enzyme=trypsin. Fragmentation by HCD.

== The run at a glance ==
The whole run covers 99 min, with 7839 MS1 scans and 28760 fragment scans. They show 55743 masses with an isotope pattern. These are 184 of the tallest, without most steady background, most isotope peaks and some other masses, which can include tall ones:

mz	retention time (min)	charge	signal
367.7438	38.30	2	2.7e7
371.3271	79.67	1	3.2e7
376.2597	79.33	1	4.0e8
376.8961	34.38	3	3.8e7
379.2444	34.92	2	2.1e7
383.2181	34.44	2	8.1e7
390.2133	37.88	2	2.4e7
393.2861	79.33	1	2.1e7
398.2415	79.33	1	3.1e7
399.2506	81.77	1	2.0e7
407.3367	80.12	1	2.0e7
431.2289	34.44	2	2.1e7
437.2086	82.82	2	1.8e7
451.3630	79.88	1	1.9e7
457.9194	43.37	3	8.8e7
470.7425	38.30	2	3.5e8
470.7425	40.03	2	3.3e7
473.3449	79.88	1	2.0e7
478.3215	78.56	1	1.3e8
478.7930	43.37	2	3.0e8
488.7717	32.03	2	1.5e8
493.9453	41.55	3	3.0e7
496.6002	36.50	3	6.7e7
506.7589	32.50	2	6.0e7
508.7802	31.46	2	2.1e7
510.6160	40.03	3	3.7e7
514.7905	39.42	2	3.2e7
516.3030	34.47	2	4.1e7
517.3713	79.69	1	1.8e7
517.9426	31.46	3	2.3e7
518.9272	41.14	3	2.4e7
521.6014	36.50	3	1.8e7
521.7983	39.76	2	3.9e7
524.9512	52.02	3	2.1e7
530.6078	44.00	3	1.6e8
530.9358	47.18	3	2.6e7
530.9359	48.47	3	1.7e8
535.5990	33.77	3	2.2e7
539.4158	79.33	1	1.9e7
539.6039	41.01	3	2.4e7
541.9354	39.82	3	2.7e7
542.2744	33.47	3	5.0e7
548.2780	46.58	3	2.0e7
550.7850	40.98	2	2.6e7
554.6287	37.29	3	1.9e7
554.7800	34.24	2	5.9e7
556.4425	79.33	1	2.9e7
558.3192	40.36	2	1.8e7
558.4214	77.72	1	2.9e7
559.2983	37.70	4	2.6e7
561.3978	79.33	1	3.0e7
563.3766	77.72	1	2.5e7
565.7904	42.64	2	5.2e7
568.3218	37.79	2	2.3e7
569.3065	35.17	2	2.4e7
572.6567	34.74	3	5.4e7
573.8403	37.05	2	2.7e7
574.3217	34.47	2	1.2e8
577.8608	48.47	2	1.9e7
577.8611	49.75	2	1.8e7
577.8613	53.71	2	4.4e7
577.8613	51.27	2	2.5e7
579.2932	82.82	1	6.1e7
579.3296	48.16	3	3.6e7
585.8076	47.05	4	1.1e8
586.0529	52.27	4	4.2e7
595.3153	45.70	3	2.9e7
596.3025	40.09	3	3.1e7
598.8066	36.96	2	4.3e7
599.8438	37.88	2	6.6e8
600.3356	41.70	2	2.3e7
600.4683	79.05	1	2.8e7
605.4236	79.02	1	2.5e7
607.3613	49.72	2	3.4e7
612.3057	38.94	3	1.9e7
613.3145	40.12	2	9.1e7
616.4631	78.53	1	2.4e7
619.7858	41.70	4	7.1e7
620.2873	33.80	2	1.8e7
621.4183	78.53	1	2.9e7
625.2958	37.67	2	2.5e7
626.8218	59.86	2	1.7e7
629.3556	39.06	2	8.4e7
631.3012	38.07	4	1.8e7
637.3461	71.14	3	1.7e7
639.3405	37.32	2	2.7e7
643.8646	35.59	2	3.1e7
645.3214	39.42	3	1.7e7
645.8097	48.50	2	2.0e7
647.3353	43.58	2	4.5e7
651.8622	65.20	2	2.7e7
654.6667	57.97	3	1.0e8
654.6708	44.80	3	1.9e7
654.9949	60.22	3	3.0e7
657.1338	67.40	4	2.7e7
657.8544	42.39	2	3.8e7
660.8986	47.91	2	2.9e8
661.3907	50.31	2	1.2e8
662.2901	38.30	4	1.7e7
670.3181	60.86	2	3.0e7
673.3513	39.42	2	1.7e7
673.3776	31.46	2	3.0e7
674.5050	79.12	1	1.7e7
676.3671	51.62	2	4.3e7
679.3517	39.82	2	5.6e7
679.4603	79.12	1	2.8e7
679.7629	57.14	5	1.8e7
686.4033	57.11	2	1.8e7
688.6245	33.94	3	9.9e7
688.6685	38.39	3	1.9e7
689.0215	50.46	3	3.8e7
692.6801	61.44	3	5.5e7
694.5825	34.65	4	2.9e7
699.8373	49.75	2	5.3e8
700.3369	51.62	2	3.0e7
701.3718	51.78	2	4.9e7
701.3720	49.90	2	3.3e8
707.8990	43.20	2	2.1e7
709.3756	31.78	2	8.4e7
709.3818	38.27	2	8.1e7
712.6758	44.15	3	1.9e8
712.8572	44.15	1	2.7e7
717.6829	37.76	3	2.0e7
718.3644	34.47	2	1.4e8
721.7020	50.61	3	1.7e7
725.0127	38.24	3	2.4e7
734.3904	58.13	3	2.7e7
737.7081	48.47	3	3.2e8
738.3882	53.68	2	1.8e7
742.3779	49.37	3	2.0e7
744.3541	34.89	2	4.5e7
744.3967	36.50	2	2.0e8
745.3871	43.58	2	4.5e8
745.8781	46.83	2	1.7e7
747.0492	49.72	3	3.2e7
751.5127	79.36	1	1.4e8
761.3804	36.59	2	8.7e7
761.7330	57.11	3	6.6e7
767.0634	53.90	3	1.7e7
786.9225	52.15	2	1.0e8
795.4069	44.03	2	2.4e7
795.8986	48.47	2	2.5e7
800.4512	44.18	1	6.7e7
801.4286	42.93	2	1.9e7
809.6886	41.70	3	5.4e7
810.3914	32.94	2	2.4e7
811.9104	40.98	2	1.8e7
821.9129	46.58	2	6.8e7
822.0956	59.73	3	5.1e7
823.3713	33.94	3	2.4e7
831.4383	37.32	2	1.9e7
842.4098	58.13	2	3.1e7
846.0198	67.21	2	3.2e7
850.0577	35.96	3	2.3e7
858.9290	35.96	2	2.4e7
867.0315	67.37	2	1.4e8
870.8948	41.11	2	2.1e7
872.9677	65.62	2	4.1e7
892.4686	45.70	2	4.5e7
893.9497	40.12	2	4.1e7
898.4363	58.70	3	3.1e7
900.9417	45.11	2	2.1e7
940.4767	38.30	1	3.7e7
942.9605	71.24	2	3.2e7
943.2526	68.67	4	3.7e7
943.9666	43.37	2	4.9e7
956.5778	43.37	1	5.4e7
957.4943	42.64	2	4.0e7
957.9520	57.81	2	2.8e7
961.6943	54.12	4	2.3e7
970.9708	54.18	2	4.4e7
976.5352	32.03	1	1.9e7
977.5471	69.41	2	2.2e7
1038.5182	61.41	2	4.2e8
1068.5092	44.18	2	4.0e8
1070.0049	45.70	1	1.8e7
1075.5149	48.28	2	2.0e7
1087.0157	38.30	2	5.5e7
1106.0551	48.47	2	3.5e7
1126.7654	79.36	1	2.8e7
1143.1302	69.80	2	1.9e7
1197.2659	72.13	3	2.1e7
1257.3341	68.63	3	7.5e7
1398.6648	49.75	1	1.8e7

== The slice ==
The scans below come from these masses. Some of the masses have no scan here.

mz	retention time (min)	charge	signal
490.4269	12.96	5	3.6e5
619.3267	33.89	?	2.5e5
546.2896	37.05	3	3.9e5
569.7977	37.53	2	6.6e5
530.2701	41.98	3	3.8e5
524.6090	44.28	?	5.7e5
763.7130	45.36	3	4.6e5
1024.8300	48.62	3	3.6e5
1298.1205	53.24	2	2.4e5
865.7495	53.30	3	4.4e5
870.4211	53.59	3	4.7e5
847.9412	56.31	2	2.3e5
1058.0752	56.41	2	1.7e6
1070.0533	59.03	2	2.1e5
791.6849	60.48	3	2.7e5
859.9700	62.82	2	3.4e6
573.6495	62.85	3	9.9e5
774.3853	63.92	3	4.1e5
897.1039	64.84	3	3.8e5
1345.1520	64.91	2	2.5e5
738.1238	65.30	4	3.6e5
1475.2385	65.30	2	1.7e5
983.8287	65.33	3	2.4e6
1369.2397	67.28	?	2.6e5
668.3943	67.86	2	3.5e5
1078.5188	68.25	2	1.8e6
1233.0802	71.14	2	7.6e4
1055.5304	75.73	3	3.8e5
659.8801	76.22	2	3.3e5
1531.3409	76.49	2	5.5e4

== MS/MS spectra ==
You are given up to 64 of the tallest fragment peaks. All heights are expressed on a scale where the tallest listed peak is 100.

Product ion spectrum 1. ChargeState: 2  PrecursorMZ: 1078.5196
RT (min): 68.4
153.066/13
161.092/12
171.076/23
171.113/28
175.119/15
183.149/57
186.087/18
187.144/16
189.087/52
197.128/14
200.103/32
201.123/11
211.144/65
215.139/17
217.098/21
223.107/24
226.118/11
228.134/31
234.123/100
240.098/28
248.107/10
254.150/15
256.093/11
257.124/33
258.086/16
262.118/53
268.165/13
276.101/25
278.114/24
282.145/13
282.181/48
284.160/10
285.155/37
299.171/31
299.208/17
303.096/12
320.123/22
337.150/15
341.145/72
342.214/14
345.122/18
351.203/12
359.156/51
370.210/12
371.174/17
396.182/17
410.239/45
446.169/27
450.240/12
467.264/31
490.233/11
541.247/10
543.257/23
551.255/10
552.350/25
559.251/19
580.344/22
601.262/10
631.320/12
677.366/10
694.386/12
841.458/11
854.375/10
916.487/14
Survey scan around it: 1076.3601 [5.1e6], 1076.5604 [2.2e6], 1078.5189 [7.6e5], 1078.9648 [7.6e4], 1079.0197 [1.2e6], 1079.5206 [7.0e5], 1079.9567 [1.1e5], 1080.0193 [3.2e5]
ID: STC(pam)TINYGSELPLAQGINFG
Certainty: weak
Alternatives: none close
Ion assignments: a(2) 161.092, b(2)-H2O 171.076, b(2) 189.087, y(2) 223.107, y(3)-NH3 320.123, y(3) 337.150, b(3)-H2O 345.122, b(4)-H2O 446.169, y(5)-NH3 490.233, b(5)-H2O 559.251, b(7) 854.375, y(9) 916.487

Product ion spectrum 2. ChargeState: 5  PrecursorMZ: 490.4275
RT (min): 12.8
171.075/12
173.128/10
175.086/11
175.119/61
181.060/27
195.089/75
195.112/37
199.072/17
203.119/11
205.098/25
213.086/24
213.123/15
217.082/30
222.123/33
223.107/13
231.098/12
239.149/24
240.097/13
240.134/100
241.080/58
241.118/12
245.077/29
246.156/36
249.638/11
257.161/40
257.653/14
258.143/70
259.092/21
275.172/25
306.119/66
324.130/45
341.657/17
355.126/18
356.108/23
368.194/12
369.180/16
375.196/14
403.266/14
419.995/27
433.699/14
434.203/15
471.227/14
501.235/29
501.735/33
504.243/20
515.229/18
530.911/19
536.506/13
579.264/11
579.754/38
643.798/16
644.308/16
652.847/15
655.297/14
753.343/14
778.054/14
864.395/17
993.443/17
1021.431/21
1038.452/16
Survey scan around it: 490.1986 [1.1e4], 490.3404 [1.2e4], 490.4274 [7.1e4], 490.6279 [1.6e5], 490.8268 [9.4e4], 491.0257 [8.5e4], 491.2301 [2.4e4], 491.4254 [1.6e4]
ID: HGEW(ox)RPSYEKQEDEEEKQK
Certainty: moderate
Alternatives: none close
Ion assignments: b(2) 195.089, y(2)-H2O 257.161, y(4)-H2O 2+ 257.653, y(2)-NH3 258.143, y(2) 275.172, b(3)-H2O 306.119, b(3) 324.130, b(5) 2+ 341.657, y(3) 403.266, b(7) 2+ 433.699, b(7) 2+ M+1 434.203, b(8) 2+ 515.229, b(9) 2+ 579.754, b(10) 2+ 643.798

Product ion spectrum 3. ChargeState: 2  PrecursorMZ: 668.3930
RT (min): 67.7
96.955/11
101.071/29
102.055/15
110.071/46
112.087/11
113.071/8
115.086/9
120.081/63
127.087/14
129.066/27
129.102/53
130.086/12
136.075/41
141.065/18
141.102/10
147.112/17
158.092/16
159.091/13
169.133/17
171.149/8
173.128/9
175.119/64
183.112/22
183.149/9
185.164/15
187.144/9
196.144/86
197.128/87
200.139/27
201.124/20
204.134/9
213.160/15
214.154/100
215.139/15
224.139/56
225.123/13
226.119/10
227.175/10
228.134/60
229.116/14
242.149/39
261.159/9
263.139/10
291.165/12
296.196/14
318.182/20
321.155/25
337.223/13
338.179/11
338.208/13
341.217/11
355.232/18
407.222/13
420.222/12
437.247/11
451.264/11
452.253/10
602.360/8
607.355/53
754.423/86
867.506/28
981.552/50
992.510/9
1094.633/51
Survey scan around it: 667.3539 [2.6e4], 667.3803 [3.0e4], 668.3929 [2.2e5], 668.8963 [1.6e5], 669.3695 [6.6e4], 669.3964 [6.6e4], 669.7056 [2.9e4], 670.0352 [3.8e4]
ID: QLLNIFGIVYR
Certainty: very strong
Alternatives: none close
Ion assignments: a(1) 101.071, imm. R-NH3 112.087, imm. F 120.081, imm. Y 136.075, y(1)-NH3 158.092, y(1) 175.119, internal IV-CO 185.164, internal LN-CO 200.139, internal IV 213.160, a(2) 214.154, b(2)-H2O 224.139, b(2)-NH3 225.123, internal LL 227.175, internal LN 228.134, b(2) 242.149, internal IF 261.159, internal VY 263.139, internal IFG 318.182, y(2)-NH3 321.155, b(3)-H2O 337.223, y(2) 338.179, b(3)-NH3 338.208, internal LLN 341.217, b(3) 355.232, y(3)-NH3 420.222, y(3) 437.247, b(4)-H2O 451.264, b(4)-NH3 452.253, y(5) 607.355, y(6) 754.423, y(7) 867.506, y(8) 981.552, y(9) 1094.633

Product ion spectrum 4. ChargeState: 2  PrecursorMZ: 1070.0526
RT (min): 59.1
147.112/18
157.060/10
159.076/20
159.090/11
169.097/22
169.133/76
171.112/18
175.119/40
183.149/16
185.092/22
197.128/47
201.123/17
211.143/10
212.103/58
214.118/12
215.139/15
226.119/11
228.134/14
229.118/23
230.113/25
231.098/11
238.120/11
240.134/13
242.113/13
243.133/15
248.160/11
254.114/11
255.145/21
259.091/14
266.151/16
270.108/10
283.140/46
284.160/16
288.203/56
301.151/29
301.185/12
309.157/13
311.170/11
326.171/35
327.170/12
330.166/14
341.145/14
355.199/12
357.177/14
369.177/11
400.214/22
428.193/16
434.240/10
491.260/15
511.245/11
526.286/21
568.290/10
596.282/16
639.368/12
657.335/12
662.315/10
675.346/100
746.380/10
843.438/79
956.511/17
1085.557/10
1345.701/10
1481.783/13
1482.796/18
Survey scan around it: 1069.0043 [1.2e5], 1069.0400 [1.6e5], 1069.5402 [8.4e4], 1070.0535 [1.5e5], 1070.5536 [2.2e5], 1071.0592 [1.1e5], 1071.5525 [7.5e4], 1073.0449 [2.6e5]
ID: AASAVEEPVSLELPAPSGWTK
Certainty: very strong
Alternatives: none close
Ion assignments: y(1) 147.112, imm. W 159.090, b(3)-H2O 212.103, b(3) 230.113, internal PSG 242.113, y(2) 248.160, internal PAP 266.151, b(4)-H2O 283.140, internal PVS 284.160, b(4) 301.151, internal EPV 326.171, internal SLE 330.166, b(5) 400.214, internal PSGW 428.193, y(3) 434.240, y(4) 491.260, b(6)-H2O 511.245, internal PVSLE 526.286, internal PAPSGW 596.282, internal PVSLEL 639.368, y(6)-H2O 657.335, y(6) 675.346, y(7) 746.380, y(8) 843.438, y(9) 956.511, y(10) 1085.557, y(14) 1481.783, y(14) M+1 1482.796

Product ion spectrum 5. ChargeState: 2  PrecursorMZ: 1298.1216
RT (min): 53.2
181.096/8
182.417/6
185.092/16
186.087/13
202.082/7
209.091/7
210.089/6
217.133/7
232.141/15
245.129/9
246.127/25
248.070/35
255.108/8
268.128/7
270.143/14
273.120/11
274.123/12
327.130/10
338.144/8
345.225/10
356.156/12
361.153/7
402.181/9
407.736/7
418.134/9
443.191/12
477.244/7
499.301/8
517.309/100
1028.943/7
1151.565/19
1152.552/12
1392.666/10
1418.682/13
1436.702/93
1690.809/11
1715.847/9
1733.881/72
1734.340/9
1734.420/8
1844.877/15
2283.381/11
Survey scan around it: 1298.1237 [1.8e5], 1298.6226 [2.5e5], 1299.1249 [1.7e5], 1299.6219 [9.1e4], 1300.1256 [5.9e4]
ID: ANSTSC(cam)IQPSIPSTPFSSTDATLGR
Certainty: strong
Alternatives: none close
Ion assignments: internal PS 185.092, b(2) 186.087, internal NS 202.082, y(2) 232.141, a(3) 245.129, internal C(cam)I-CO 246.127, internal SC(cam) 248.070, b(3)-H2O 255.108, b(3) 273.120, internal C(cam)I 274.123, y(3) 345.225, b(4)-H2O 356.156, internal SC(cam)I 361.153, internal C(cam)IQ 402.181, b(5)-H2O 443.191, y(5)-H2O 499.301, y(5) 517.309, y(11) 1151.565, y(14)-H2O 1418.682, y(14) 1436.702, y(17)-H2O 1715.847, y(17) 1733.881

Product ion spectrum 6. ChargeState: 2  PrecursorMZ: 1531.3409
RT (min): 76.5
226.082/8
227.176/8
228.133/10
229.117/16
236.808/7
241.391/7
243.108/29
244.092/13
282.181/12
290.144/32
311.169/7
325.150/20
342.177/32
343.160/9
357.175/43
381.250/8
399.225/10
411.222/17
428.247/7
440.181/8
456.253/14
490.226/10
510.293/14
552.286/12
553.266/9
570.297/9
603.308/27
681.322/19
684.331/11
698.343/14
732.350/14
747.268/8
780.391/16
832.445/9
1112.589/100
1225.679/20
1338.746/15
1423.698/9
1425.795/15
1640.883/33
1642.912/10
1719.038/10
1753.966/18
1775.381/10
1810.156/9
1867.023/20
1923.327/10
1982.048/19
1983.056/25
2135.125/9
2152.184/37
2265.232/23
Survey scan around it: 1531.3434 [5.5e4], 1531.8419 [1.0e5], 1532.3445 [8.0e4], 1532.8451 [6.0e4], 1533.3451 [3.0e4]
ID: LDQVNQVIGIDLLSQSLLPAIVELAEDR
Certainty: very strong
Alternatives: none close
Ion assignments: internal LL 227.176, internal QV 228.133, b(2) 229.117, internal NQ 243.108, internal DQ 244.092, internal LPA 282.181, y(2) 290.144, internal QVN 342.177, internal DQV 343.160, b(3) 357.175, internal PAIV 381.250, internal IGID 399.225, y(4) 490.226, internal PAIVE 510.293, b(5)-H2O 552.286, b(5)-NH3 553.266, b(5) 570.297, y(5) 603.308, b(6)-NH3 681.322, b(6) 698.343, y(6) 732.350, b(7)-NH3 780.391, y(10) 1112.589, y(11) 1225.679, y(12) 1338.746, y(13) 1425.795, y(15) 1640.883, y(16) 1753.966, y(17) 1867.023, y(18) 1982.048, y(18) M+1 1983.056, y(20)-NH3 2135.125, y(20) 2152.184, y(21) 2265.232

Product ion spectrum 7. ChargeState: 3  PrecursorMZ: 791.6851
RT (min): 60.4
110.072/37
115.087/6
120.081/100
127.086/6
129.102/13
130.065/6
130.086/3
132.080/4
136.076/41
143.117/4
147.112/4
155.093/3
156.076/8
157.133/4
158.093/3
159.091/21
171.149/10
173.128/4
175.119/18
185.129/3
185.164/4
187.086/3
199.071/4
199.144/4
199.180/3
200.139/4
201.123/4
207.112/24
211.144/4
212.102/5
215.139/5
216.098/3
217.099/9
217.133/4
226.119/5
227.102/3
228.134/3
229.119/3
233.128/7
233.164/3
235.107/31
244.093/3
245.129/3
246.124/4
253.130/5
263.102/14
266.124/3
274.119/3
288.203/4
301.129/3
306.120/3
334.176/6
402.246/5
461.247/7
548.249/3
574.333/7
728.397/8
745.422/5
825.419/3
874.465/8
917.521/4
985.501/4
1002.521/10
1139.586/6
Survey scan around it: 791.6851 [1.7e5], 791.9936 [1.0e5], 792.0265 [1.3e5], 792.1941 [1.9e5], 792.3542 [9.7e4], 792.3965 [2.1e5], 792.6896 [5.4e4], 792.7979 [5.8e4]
ID: FDFSWGDSEYHQETLENLR
Certainty: strong
Alternatives: none close
Ion assignments: imm. H 110.072, imm. F 120.081, imm. Y 136.076, y(1)-NH3 158.093, imm. W 159.091, y(1) 175.119, internal NL-CO 200.139, internal TL 215.139, internal EN-CO 216.098, internal NL 228.134, a(2) 235.107, internal EN 244.093, internal SW-CO 246.124, b(2) 263.102, internal HQ 266.124, internal SW 274.119, y(2) 288.203, internal YH 301.129, y(3) 402.246, y(6)-NH3 728.397, y(6) 745.422, y(7) 874.465, y(8)-NH3 985.501, y(8) 1002.521, y(9) 1139.586

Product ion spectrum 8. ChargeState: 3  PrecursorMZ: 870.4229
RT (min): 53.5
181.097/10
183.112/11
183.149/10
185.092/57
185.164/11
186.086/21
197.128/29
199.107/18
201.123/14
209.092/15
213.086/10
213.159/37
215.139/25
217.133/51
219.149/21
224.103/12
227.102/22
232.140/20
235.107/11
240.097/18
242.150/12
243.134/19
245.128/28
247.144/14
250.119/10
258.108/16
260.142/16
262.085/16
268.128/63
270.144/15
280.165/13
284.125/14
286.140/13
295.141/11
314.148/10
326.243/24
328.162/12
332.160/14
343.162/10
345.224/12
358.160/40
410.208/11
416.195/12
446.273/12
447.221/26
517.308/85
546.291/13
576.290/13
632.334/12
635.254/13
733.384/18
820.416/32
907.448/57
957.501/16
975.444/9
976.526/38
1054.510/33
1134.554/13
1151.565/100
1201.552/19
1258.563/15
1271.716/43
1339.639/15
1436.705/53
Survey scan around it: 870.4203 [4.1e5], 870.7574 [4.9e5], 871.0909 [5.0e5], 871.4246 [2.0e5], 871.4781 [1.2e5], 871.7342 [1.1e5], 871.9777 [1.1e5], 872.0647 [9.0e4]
Compared with scan 5, this peptide measures about 14.02 Da heavier. Recurring here: that scan's b(2), y(2), y(3), y(5), y(11) and y(14).
ID: ANSTSC(pam)IQPSIPSTPFSSTDATLGR
Certainty: moderate
Alternatives: none close
Ion assignments: b(2) 186.086, y(2) 232.140, a(3) 245.128, internal PST-H2O 268.128, internal PST 286.140, internal PFS-H2O 314.148, internal PFS 332.160, y(3) 345.224, internal C(pam)IQ 416.195, y(4) 446.273, y(5) 517.308, y(11) 2+ 576.290, y(6) 632.334, b(6) 635.254, y(7) 733.384, y(8) 820.416, y(9) 907.448, y(10) 1054.510, y(11)-NH3 1134.554, y(11) 1151.565, y(13) 1339.639, y(14) 1436.705

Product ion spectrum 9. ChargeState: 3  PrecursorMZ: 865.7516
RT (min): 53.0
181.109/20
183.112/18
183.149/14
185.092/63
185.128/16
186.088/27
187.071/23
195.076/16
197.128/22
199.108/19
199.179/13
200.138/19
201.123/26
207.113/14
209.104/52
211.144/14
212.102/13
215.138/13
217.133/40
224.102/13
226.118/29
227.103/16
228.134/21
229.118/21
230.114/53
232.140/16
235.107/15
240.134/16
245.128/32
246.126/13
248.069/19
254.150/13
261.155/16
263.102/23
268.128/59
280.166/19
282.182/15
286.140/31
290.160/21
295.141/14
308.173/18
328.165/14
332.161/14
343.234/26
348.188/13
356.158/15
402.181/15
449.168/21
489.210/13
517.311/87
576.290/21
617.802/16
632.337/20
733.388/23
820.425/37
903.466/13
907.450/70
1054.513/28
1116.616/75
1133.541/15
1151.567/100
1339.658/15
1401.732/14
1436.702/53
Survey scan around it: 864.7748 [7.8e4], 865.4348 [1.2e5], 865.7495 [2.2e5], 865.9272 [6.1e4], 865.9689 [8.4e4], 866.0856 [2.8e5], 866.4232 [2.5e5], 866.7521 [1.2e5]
Same neutral mass as scan 5, at another charge and at about the same time. Shared peaks include scan 5's b(2), y(2), y(5), y(11) and y(14).
ID: ANSTSC(cam)IQPSIPSTPFSSTDATLGR
Certainty: strong
Alternatives: none close
Ion assignments: b(2) 186.088, y(2) 232.140, a(3) 245.128, internal PST-H2O 268.128, internal PST 286.140, internal PFS 332.161, b(4)-H2O 356.158, internal C(cam)IQ 402.181, internal SC(cam)IQ 489.210, y(5) 517.311, y(11) 2+ 576.290, y(12)-H2O 2+ 617.802, y(6) 632.337, y(7) 733.388, y(8) 820.425, y(9) 907.450, y(10) 1054.513, y(11) 1151.567, y(13) 1339.658, y(14) 1436.702

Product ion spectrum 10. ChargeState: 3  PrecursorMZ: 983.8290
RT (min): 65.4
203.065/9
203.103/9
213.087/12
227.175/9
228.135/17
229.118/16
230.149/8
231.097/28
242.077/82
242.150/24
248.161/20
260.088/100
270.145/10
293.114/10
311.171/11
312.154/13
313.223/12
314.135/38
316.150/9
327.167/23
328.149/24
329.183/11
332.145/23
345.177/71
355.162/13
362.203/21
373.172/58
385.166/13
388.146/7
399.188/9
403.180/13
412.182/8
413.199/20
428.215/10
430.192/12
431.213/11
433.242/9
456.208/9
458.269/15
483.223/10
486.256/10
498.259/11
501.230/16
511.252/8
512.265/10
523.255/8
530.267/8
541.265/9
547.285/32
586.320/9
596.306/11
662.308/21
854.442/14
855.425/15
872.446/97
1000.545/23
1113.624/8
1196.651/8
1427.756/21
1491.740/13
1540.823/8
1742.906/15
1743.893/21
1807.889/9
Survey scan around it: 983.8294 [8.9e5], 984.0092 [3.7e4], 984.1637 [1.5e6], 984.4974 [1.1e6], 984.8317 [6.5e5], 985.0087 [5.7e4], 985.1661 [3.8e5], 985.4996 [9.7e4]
ID: GSDILGAVTETVSDIGSSM(ox)IKPIDNANTK
Certainty: strong
Alternatives: none close
Ion assignments: internal SD 203.065, internal TE-CO 203.103, internal TE-H2O 213.087, internal IL 227.175, internal GAV 228.135, internal DI 229.118, y(2)-H2O 230.149, internal TE 231.097, b(3)-H2O 242.077, internal LGA 242.150, y(2) 248.161, b(3) 260.088, internal TET-H2O 314.135, internal SDI 316.150, internal GAVT 329.183, internal TET 332.145, y(3)-NH3 345.177, b(4)-H2O 355.162, y(3) 362.203, b(4) 373.172, internal TVSD 403.180, y(8)-NH3 2+ 428.215, internal VTET 431.213, y(4) 433.242, b(5) 486.256, internal PIDNA 511.252, y(5) 547.285, b(7)-H2O 596.306, y(6) 662.308, y(8)-H2O 854.442, y(8)-NH3 855.425, y(8) 872.446, y(9) 1000.545, y(10) 1113.624, y(14)-CH4SO 1427.756, y(14) 1491.740, y(15)-CH4SO 1540.823

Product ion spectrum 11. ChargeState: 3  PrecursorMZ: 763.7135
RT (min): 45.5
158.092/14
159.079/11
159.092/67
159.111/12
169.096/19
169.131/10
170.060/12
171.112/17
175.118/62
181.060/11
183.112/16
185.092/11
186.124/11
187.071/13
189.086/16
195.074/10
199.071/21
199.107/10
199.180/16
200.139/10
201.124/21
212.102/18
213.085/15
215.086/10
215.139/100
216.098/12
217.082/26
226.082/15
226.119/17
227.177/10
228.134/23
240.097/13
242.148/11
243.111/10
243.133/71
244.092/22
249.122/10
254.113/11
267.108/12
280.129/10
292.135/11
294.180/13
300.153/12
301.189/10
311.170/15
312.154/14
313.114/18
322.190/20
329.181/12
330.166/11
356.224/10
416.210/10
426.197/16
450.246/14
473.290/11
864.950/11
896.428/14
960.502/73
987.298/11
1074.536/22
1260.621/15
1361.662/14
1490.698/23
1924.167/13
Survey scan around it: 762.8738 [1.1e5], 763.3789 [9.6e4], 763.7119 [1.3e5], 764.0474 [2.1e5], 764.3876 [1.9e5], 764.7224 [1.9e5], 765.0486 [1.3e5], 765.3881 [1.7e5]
ID: IESEGGLIETWNPNNK(cam)QFR
Certainty: moderate
Alternatives: none close
Ion assignments: y(1)-NH3 158.092, imm. W 159.092, internal GL 171.112, y(1) 175.118, internal EG 187.071, internal ES-CO 189.086, internal ES-H2O 199.071, internal NP 212.102, a(2) 215.139, internal ES 217.082, internal EGG-H2O 226.082, internal GGL 228.134, b(2) 243.133, internal EGG 244.092, b(3)-H2O 312.154, y(2) 322.190, b(3) 330.166, y(3) 450.246, y(7) 960.502, y(8) 1074.536, y(9) 1260.621, y(10) 1361.662, y(11) 1490.698

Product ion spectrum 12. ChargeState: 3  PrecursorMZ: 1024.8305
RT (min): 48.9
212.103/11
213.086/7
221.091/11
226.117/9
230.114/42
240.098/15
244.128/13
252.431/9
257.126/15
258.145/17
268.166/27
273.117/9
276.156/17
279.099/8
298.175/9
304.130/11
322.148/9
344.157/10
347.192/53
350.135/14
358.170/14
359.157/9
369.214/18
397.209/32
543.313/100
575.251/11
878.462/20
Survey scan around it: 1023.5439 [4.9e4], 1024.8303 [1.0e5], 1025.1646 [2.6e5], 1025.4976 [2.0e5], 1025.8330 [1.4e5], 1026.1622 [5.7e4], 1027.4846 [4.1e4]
ID: TQQGYEATRDTVSNAARTAAEYATPAAEK with an M+1 precursor
Certainty: weak
Alternatives: none close
Ion assignments: b(2)-H2O 212.103, b(2)-NH3 213.086, b(2) 230.114, internal TAA 244.128, internal NAA 257.126, y(5) 2+ 258.145, internal SNA 273.117, y(2) 276.156, internal SNAA 344.157, y(3) 347.192, internal GYE 350.135, b(3) 358.170

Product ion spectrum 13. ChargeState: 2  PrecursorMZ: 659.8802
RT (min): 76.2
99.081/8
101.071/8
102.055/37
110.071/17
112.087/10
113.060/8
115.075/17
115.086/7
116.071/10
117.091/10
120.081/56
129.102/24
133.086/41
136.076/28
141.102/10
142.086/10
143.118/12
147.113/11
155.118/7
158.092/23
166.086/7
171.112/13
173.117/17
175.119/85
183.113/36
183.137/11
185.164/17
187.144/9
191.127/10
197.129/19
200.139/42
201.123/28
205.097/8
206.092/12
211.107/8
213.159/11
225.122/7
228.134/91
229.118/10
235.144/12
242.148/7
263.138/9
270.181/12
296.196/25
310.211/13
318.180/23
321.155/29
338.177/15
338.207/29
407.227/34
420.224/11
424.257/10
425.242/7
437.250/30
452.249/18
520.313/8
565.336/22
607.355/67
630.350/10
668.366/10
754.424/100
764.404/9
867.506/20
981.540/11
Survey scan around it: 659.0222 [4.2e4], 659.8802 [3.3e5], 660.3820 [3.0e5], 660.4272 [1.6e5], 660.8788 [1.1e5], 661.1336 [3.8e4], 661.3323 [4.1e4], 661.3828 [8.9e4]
Against scan 3, the neutral mass is about 17.03 Da lighter. Recurring here: that scan's y(1), y(2), y(3), y(5), y(6), y(7) and y(8). Moved by the same mass: scan 3's b(2) to 225.122, b(3) to 338.207.
ID: (pyro)-QLLNIFGIVYR
Certainty: very strong
Alternatives: none close
Ion assignments: imm. Q 101.071, imm. R-NH3 112.087, imm. F 120.081, imm. Y 136.076, internal GI-CO 143.118, y(1)-NH3 158.092, internal GI 171.112, y(1) 175.119, internal IV-CO 185.164, a(2) 197.129, internal LN-CO 200.139, internal FG 205.097, internal IV 213.159, b(2) 225.122, internal LN 228.134, internal VY-CO 235.144, internal VY 263.138, internal GIV 270.181, a(3) 310.211, internal IFG 318.180, y(2)-NH3 321.155, y(2) 338.177, b(3) 338.207, y(3)-NH3 420.224, a(4) 424.257, y(3) 437.250, b(4) 452.249, b(5) 565.336, y(5) 607.355, y(6) 754.424, y(7) 867.506, y(8) 981.540

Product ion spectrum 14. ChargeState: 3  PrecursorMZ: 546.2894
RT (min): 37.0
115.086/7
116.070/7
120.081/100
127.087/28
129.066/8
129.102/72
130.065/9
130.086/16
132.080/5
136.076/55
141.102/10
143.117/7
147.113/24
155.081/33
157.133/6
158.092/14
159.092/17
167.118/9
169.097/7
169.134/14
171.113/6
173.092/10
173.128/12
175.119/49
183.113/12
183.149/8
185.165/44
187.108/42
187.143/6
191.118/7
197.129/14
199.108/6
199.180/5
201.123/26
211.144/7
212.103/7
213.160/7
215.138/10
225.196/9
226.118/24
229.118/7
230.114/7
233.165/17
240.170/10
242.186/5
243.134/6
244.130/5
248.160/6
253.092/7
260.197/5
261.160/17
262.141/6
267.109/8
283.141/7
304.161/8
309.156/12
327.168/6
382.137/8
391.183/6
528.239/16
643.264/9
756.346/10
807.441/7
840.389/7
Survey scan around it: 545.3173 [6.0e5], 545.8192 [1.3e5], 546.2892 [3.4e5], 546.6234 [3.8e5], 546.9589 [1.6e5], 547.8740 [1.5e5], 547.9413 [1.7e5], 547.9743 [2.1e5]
ID: LVPGATAASLLDHEDK
Certainty: strong
Alternatives: none close
Ion assignments: y(1)-H2O 129.102, y(1)-NH3 130.086, y(1) 147.113, a(2) 185.165, b(2) 213.160, y(2)-H2O 244.130, y(2) 262.141, y(3) 391.183, y(4) 528.239, y(5) 643.264, y(6) 756.346

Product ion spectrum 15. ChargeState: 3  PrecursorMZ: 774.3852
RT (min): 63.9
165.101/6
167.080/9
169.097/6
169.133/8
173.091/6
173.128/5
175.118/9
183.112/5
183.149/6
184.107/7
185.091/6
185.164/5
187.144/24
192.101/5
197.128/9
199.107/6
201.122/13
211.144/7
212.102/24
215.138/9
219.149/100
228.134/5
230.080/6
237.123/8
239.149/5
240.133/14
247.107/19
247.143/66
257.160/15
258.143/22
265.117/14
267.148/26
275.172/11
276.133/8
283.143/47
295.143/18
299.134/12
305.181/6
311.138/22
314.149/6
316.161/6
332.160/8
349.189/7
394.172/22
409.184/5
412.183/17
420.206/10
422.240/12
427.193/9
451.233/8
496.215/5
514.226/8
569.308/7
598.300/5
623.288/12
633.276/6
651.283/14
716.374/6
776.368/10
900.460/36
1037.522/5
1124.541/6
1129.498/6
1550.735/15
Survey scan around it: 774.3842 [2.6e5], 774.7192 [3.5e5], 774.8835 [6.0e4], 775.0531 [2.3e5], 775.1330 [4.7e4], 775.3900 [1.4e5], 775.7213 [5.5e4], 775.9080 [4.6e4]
ID: VFFYTLPNSQSHPSFFFQK
Certainty: very strong
Alternatives: none close
Ion assignments: a(2) 219.149, b(2) 247.143, y(2)-H2O 257.160, y(2)-NH3 258.143, y(2) 275.172, internal PNS 299.134, internal PSF-H2O 314.149, internal PSF 332.160, internal SHPS 409.184, internal FYT 412.183, y(3) 422.240, internal PNSQ 427.193, internal PNSQS 514.226, y(4) 569.308, internal PNSQSH 651.283, y(5) 716.374, y(7) 900.460, y(8) 1037.522, y(9) 1124.541, y(13) 1550.735

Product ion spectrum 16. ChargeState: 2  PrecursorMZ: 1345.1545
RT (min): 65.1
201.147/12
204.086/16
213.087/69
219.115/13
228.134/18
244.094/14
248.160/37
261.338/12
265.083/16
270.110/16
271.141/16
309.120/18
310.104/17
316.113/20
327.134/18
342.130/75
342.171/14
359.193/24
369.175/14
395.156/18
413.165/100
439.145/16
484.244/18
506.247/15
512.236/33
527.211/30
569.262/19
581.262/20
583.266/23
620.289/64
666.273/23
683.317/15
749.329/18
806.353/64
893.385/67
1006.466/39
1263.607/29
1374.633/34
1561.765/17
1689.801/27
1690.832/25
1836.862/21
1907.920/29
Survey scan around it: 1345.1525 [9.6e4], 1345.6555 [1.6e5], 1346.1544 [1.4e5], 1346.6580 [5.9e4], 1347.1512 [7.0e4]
ID: GVNPDEAVAFGAAVQGSILSGEGGEETK
Certainty: strong
Alternatives: none close
Ion assignments: internal PD 213.087, internal VQ 228.134, internal GEG 244.094, y(2) 248.160, b(3) 271.141, internal DEA 316.113, internal PDE 342.130, y(3)-H2O 359.193, internal PDEA 413.165, y(4) 506.247, internal PDEAV 512.236, internal PDEAVA 583.266, y(6) 620.289, b(7)-NH3 666.273, y(7) 749.329, y(8) 806.353, y(9) 893.385, y(10) 1006.466, y(13) 1263.607, y(14)-NH3 1374.633, y(16) 1561.765, y(18) 1689.801, y(19) 1836.862, y(20) 1907.920

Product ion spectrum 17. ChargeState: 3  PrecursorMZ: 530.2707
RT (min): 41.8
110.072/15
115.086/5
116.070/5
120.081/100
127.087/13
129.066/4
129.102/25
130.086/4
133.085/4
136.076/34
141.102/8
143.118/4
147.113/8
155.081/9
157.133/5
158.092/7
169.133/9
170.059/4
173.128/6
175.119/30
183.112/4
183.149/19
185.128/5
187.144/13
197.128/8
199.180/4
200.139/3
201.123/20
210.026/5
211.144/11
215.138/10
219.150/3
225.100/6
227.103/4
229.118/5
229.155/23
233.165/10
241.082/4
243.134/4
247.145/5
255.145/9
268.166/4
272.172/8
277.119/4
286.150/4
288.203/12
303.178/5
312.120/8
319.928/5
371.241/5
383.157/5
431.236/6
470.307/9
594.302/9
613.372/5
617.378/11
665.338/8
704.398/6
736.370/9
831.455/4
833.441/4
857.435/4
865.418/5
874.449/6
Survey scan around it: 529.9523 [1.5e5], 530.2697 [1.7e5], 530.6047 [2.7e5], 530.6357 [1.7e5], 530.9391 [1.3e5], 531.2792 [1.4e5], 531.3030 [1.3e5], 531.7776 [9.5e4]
ID: EEAAPLIEAAYQQR
Certainty: very strong
Alternatives: none close
Ion assignments: imm. Y 136.076, y(1)-NH3 158.092, y(1) 175.119, b(2)-H2O 241.082, y(2)-NH3 286.150, y(2) 303.178, b(3)-H2O 312.120, b(4)-H2O 383.157, y(3) 431.236, y(4) 594.302, y(5) 665.338, y(6) 736.370, y(7) 865.418

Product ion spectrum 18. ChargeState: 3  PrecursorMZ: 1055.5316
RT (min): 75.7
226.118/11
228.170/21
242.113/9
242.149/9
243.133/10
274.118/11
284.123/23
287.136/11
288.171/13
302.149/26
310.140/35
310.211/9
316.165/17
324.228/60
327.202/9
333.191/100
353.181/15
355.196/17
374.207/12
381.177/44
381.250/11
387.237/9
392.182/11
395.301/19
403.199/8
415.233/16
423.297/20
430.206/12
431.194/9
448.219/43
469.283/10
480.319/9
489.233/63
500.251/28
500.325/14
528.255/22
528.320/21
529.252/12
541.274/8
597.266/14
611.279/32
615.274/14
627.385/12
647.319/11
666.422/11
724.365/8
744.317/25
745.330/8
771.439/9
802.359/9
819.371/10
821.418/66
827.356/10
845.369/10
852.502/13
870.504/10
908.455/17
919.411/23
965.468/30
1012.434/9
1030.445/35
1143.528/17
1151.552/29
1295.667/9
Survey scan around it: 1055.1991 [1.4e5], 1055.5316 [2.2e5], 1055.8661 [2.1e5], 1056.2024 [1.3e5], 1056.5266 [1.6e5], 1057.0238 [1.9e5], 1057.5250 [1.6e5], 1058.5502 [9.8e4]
ID: GFPLLVSGVPPDAFSETGQLWGSPLYDWK with an M+1 precursor
Certainty: very strong
Alternatives: none close
Ion assignments: internal GSP 242.113, internal PDA 284.123, internal TGQ 287.136, b(3) 302.149, internal PPD 310.140, y(2)-NH3 316.165, internal PLL 324.228, y(2) 333.191, internal GSPL 355.196, internal PLY 374.207, internal PPDA 381.177, a(4) 387.237, internal LYD 392.182, b(4) 415.233, internal PLLV 423.297, y(3)-H2O 430.206, y(3)-NH3 431.194, y(3) 448.219, internal PLYD 489.233, a(5) 500.325, b(5) 528.320, y(4) 611.279, internal PPDAFS 615.274, b(6) 627.385, y(5) 724.365, b(8) 771.439, y(6) 821.418, b(9)-H2O 852.502, b(9) 870.504, y(7) 908.455, y(8) 965.468, y(9) 1151.552

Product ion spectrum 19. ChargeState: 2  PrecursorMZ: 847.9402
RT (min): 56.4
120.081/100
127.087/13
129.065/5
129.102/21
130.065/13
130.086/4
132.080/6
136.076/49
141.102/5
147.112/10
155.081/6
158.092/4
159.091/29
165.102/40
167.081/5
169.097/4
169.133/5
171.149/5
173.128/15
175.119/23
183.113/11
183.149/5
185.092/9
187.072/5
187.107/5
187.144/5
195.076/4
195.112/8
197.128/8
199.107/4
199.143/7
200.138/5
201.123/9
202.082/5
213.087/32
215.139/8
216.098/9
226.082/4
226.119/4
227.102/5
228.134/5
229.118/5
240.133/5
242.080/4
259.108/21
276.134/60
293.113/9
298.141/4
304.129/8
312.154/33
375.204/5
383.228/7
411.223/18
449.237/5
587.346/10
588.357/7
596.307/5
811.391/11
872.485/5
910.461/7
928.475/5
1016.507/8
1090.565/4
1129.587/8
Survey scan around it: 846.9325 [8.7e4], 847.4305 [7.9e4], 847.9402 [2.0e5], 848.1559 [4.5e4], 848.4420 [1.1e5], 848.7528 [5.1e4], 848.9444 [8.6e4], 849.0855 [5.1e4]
ID: FQVPDVVVSQFSNTK
Certainty: very strong
Alternatives: none close
Ion assignments: imm. F 120.081, y(1)-H2O 129.102, y(1)-NH3 130.086, y(1) 147.112, b(2)-NH3 259.108, b(2) 276.134, internal VPD 312.154, b(3) 375.204, internal VPDV 411.223, y(4) 449.237, y(5) 596.307, y(7) 811.391, y(8) 910.461

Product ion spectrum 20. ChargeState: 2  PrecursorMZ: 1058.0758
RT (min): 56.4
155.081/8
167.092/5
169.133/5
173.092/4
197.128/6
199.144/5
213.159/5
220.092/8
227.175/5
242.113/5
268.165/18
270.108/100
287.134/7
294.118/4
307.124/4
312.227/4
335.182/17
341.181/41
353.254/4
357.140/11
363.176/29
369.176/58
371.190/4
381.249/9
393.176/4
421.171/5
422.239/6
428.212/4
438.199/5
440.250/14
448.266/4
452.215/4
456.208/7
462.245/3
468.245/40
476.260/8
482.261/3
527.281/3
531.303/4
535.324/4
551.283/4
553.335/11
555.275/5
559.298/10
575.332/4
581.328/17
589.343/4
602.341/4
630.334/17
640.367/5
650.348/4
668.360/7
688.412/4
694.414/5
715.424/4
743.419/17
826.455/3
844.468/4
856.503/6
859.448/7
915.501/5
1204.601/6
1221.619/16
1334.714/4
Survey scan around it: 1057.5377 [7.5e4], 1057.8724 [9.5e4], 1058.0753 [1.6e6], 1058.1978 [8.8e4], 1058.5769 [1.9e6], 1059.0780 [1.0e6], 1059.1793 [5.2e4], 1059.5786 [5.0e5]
ID: LSPGDVVIIPAGHPVAITASSN
Certainty: moderate
Alternatives: none close
Ion assignments: y(2) 220.092, y(3) 307.124, b(5)-H2O 452.215, b(6)-H2O 551.283, a(7) 640.367, b(7)-H2O 650.348, b(7) 668.360, y(9) 859.448, y(13)-NH3 1204.601, y(13) 1221.619, y(14) 1334.714

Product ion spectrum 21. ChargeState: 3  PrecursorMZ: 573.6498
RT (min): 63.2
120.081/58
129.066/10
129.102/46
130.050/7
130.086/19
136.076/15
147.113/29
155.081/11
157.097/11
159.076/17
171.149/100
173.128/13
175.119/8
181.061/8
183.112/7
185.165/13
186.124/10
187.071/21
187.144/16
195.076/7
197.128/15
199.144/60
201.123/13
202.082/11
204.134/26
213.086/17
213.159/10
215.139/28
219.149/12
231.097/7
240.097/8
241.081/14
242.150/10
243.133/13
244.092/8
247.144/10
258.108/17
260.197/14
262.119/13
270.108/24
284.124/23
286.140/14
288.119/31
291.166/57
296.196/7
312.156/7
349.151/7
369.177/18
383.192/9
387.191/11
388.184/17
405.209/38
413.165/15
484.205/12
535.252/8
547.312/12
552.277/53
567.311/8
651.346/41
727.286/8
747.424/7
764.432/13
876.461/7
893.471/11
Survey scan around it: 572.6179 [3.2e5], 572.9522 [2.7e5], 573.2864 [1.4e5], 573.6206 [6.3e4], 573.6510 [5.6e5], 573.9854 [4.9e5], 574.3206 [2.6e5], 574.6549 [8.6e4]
ID: VVVGETLQEIVFNSGK
Certainty: very strong
Alternatives: none close
Ion assignments: imm. F 120.081, y(1)-H2O 129.102, y(1)-NH3 130.086, y(1) 147.113, internal VG 157.097, internal GE-CO 159.076, a(2) 171.149, internal IV-CO 185.165, y(2)-H2O 186.124, internal GE 187.071, internal TL-CO 187.144, internal TL-H2O 197.128, b(2) 199.144, internal NS 202.082, y(2) 204.134, internal ET-H2O 213.086, internal IV 213.159, internal TL 215.139, internal VF-CO 219.149, internal ET 231.097, internal QE-H2O 240.097, internal LQ 242.150, internal EI 243.133, internal VF 247.144, internal QE 258.108, internal FN 262.119, internal GET-H2O 270.108, internal VGE 286.140, internal GET 288.119, y(3) 291.166, internal FNS 349.151, y(4)-NH3 388.184, y(4) 405.209, y(5)-NH3 535.252, y(5) 552.277, b(6)-H2O 567.311, y(6) 651.346, y(7) 764.432, y(8) 893.471

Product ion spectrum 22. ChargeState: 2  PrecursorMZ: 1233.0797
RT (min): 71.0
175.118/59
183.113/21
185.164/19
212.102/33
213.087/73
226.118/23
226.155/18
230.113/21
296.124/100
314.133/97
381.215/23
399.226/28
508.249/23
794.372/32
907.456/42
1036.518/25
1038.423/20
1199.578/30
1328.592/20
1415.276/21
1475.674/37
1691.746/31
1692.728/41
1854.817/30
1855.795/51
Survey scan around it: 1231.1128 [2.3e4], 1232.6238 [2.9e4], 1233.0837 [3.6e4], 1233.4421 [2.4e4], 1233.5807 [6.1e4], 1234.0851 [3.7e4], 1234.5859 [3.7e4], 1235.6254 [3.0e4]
ID: LAPDTLYSEFEYELQGTGFER
Certainty: very strong
Alternatives: none close
Ion assignments: y(1) 175.118, internal PDT-H2O 296.124, internal PDT 314.133, y(4) 508.249, y(7) 794.372, y(8) 907.456, y(9) 1036.518, y(10) 1199.578, y(11) 1328.592, y(12) 1475.674, y(14) 1691.746, y(15) 1854.817

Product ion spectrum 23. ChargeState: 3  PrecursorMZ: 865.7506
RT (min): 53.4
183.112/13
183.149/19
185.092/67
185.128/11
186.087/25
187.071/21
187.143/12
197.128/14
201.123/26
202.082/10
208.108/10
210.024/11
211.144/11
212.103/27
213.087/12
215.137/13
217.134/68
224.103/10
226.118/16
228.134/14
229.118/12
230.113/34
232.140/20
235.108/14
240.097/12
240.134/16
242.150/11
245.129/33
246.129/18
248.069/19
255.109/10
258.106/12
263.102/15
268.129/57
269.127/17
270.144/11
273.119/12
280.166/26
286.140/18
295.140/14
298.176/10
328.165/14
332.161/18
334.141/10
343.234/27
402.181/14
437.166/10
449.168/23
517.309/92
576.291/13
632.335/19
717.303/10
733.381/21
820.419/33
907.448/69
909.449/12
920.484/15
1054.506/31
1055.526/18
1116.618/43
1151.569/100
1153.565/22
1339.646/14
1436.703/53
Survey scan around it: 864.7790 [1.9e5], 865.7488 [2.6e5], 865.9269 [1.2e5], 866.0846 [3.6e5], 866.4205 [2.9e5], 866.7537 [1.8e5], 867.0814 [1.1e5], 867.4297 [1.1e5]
Same neutral mass as scan 5, at another charge and at about the same time. The peaks in common include scan 5's b(2), b(3), y(2), y(5), y(11) and y(14).
ID: ANSTSC(cam)IQPSIPSTPFSSTDATLGR
Certainty: very strong
Alternatives: none close
Ion assignments: b(2) 186.087, y(2) 232.140, b(3)-H2O 255.109, internal PST-H2O 268.129, b(3) 273.119, internal PSI-H2O 280.166, internal PST 286.140, internal PSI 298.176, internal PFS 332.161, internal C(cam)IQ 402.181, y(5) 517.309, y(11) 2+ 576.291, y(6) 632.335, y(7) 733.381, y(8) 820.419, y(9) 907.448, y(10) 1054.506, y(11) 1151.569, y(13) 1339.646, y(14) 1436.703

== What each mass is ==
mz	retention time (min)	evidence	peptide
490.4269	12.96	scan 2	HGEW(ox)RPSYEKQEDEEEKQK (uncertain)
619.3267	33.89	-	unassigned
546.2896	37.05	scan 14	LVPGATAASLLDHEDK
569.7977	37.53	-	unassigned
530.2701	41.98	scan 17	EEAAPLIEAAYQQR
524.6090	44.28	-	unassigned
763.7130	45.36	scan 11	IESEGGLIETWNPNNK(cam)QFR (uncertain)
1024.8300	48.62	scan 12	TQQGYEATRDTVSNAARTAAEYATPAAEK with an M+1 precursor (uncertain)
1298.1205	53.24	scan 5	ANSTSC(cam)IQPSIPSTPFSSTDATLGR
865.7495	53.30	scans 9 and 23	ANSTSC(cam)IQPSIPSTPFSSTDATLGR
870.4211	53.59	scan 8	ANSTSC(pam)IQPSIPSTPFSSTDATLGR (uncertain)
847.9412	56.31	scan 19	FQVPDVVVSQFSNTK
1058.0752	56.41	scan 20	LSPGDVVIIPAGHPVAITASSN (uncertain)
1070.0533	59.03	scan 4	AASAVEEPVSLELPAPSGWTK
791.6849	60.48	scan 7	FDFSWGDSEYHQETLENLR
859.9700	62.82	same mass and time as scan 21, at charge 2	VVVGETLQEIVFNSGK
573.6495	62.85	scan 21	VVVGETLQEIVFNSGK
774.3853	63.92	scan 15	VFFYTLPNSQSHPSFFFQK
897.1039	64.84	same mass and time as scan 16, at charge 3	GVNPDEAVAFGAAVQGSILSGEGGEETK
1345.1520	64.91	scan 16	GVNPDEAVAFGAAVQGSILSGEGGEETK
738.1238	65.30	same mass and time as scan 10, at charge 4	GSDILGAVTETVSDIGSSM(ox)IKPIDNANTK
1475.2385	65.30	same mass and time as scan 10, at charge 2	GSDILGAVTETVSDIGSSM(ox)IKPIDNANTK
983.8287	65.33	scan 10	GSDILGAVTETVSDIGSSM(ox)IKPIDNANTK
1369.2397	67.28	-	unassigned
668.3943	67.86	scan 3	QLLNIFGIVYR
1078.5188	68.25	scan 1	STC(pam)TINYGSELPLAQGINFG (only a guess)
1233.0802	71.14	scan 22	LAPDTLYSEFEYELQGTGFER
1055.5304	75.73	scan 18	GFPLLVSGVPPDAFSETGQLWGSPLYDWK with an M+1 precursor
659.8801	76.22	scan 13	(pyro)-QLLNIFGIVYR
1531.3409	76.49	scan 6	LDQVNQVIGIDLLSQSLLPAIVELAEDR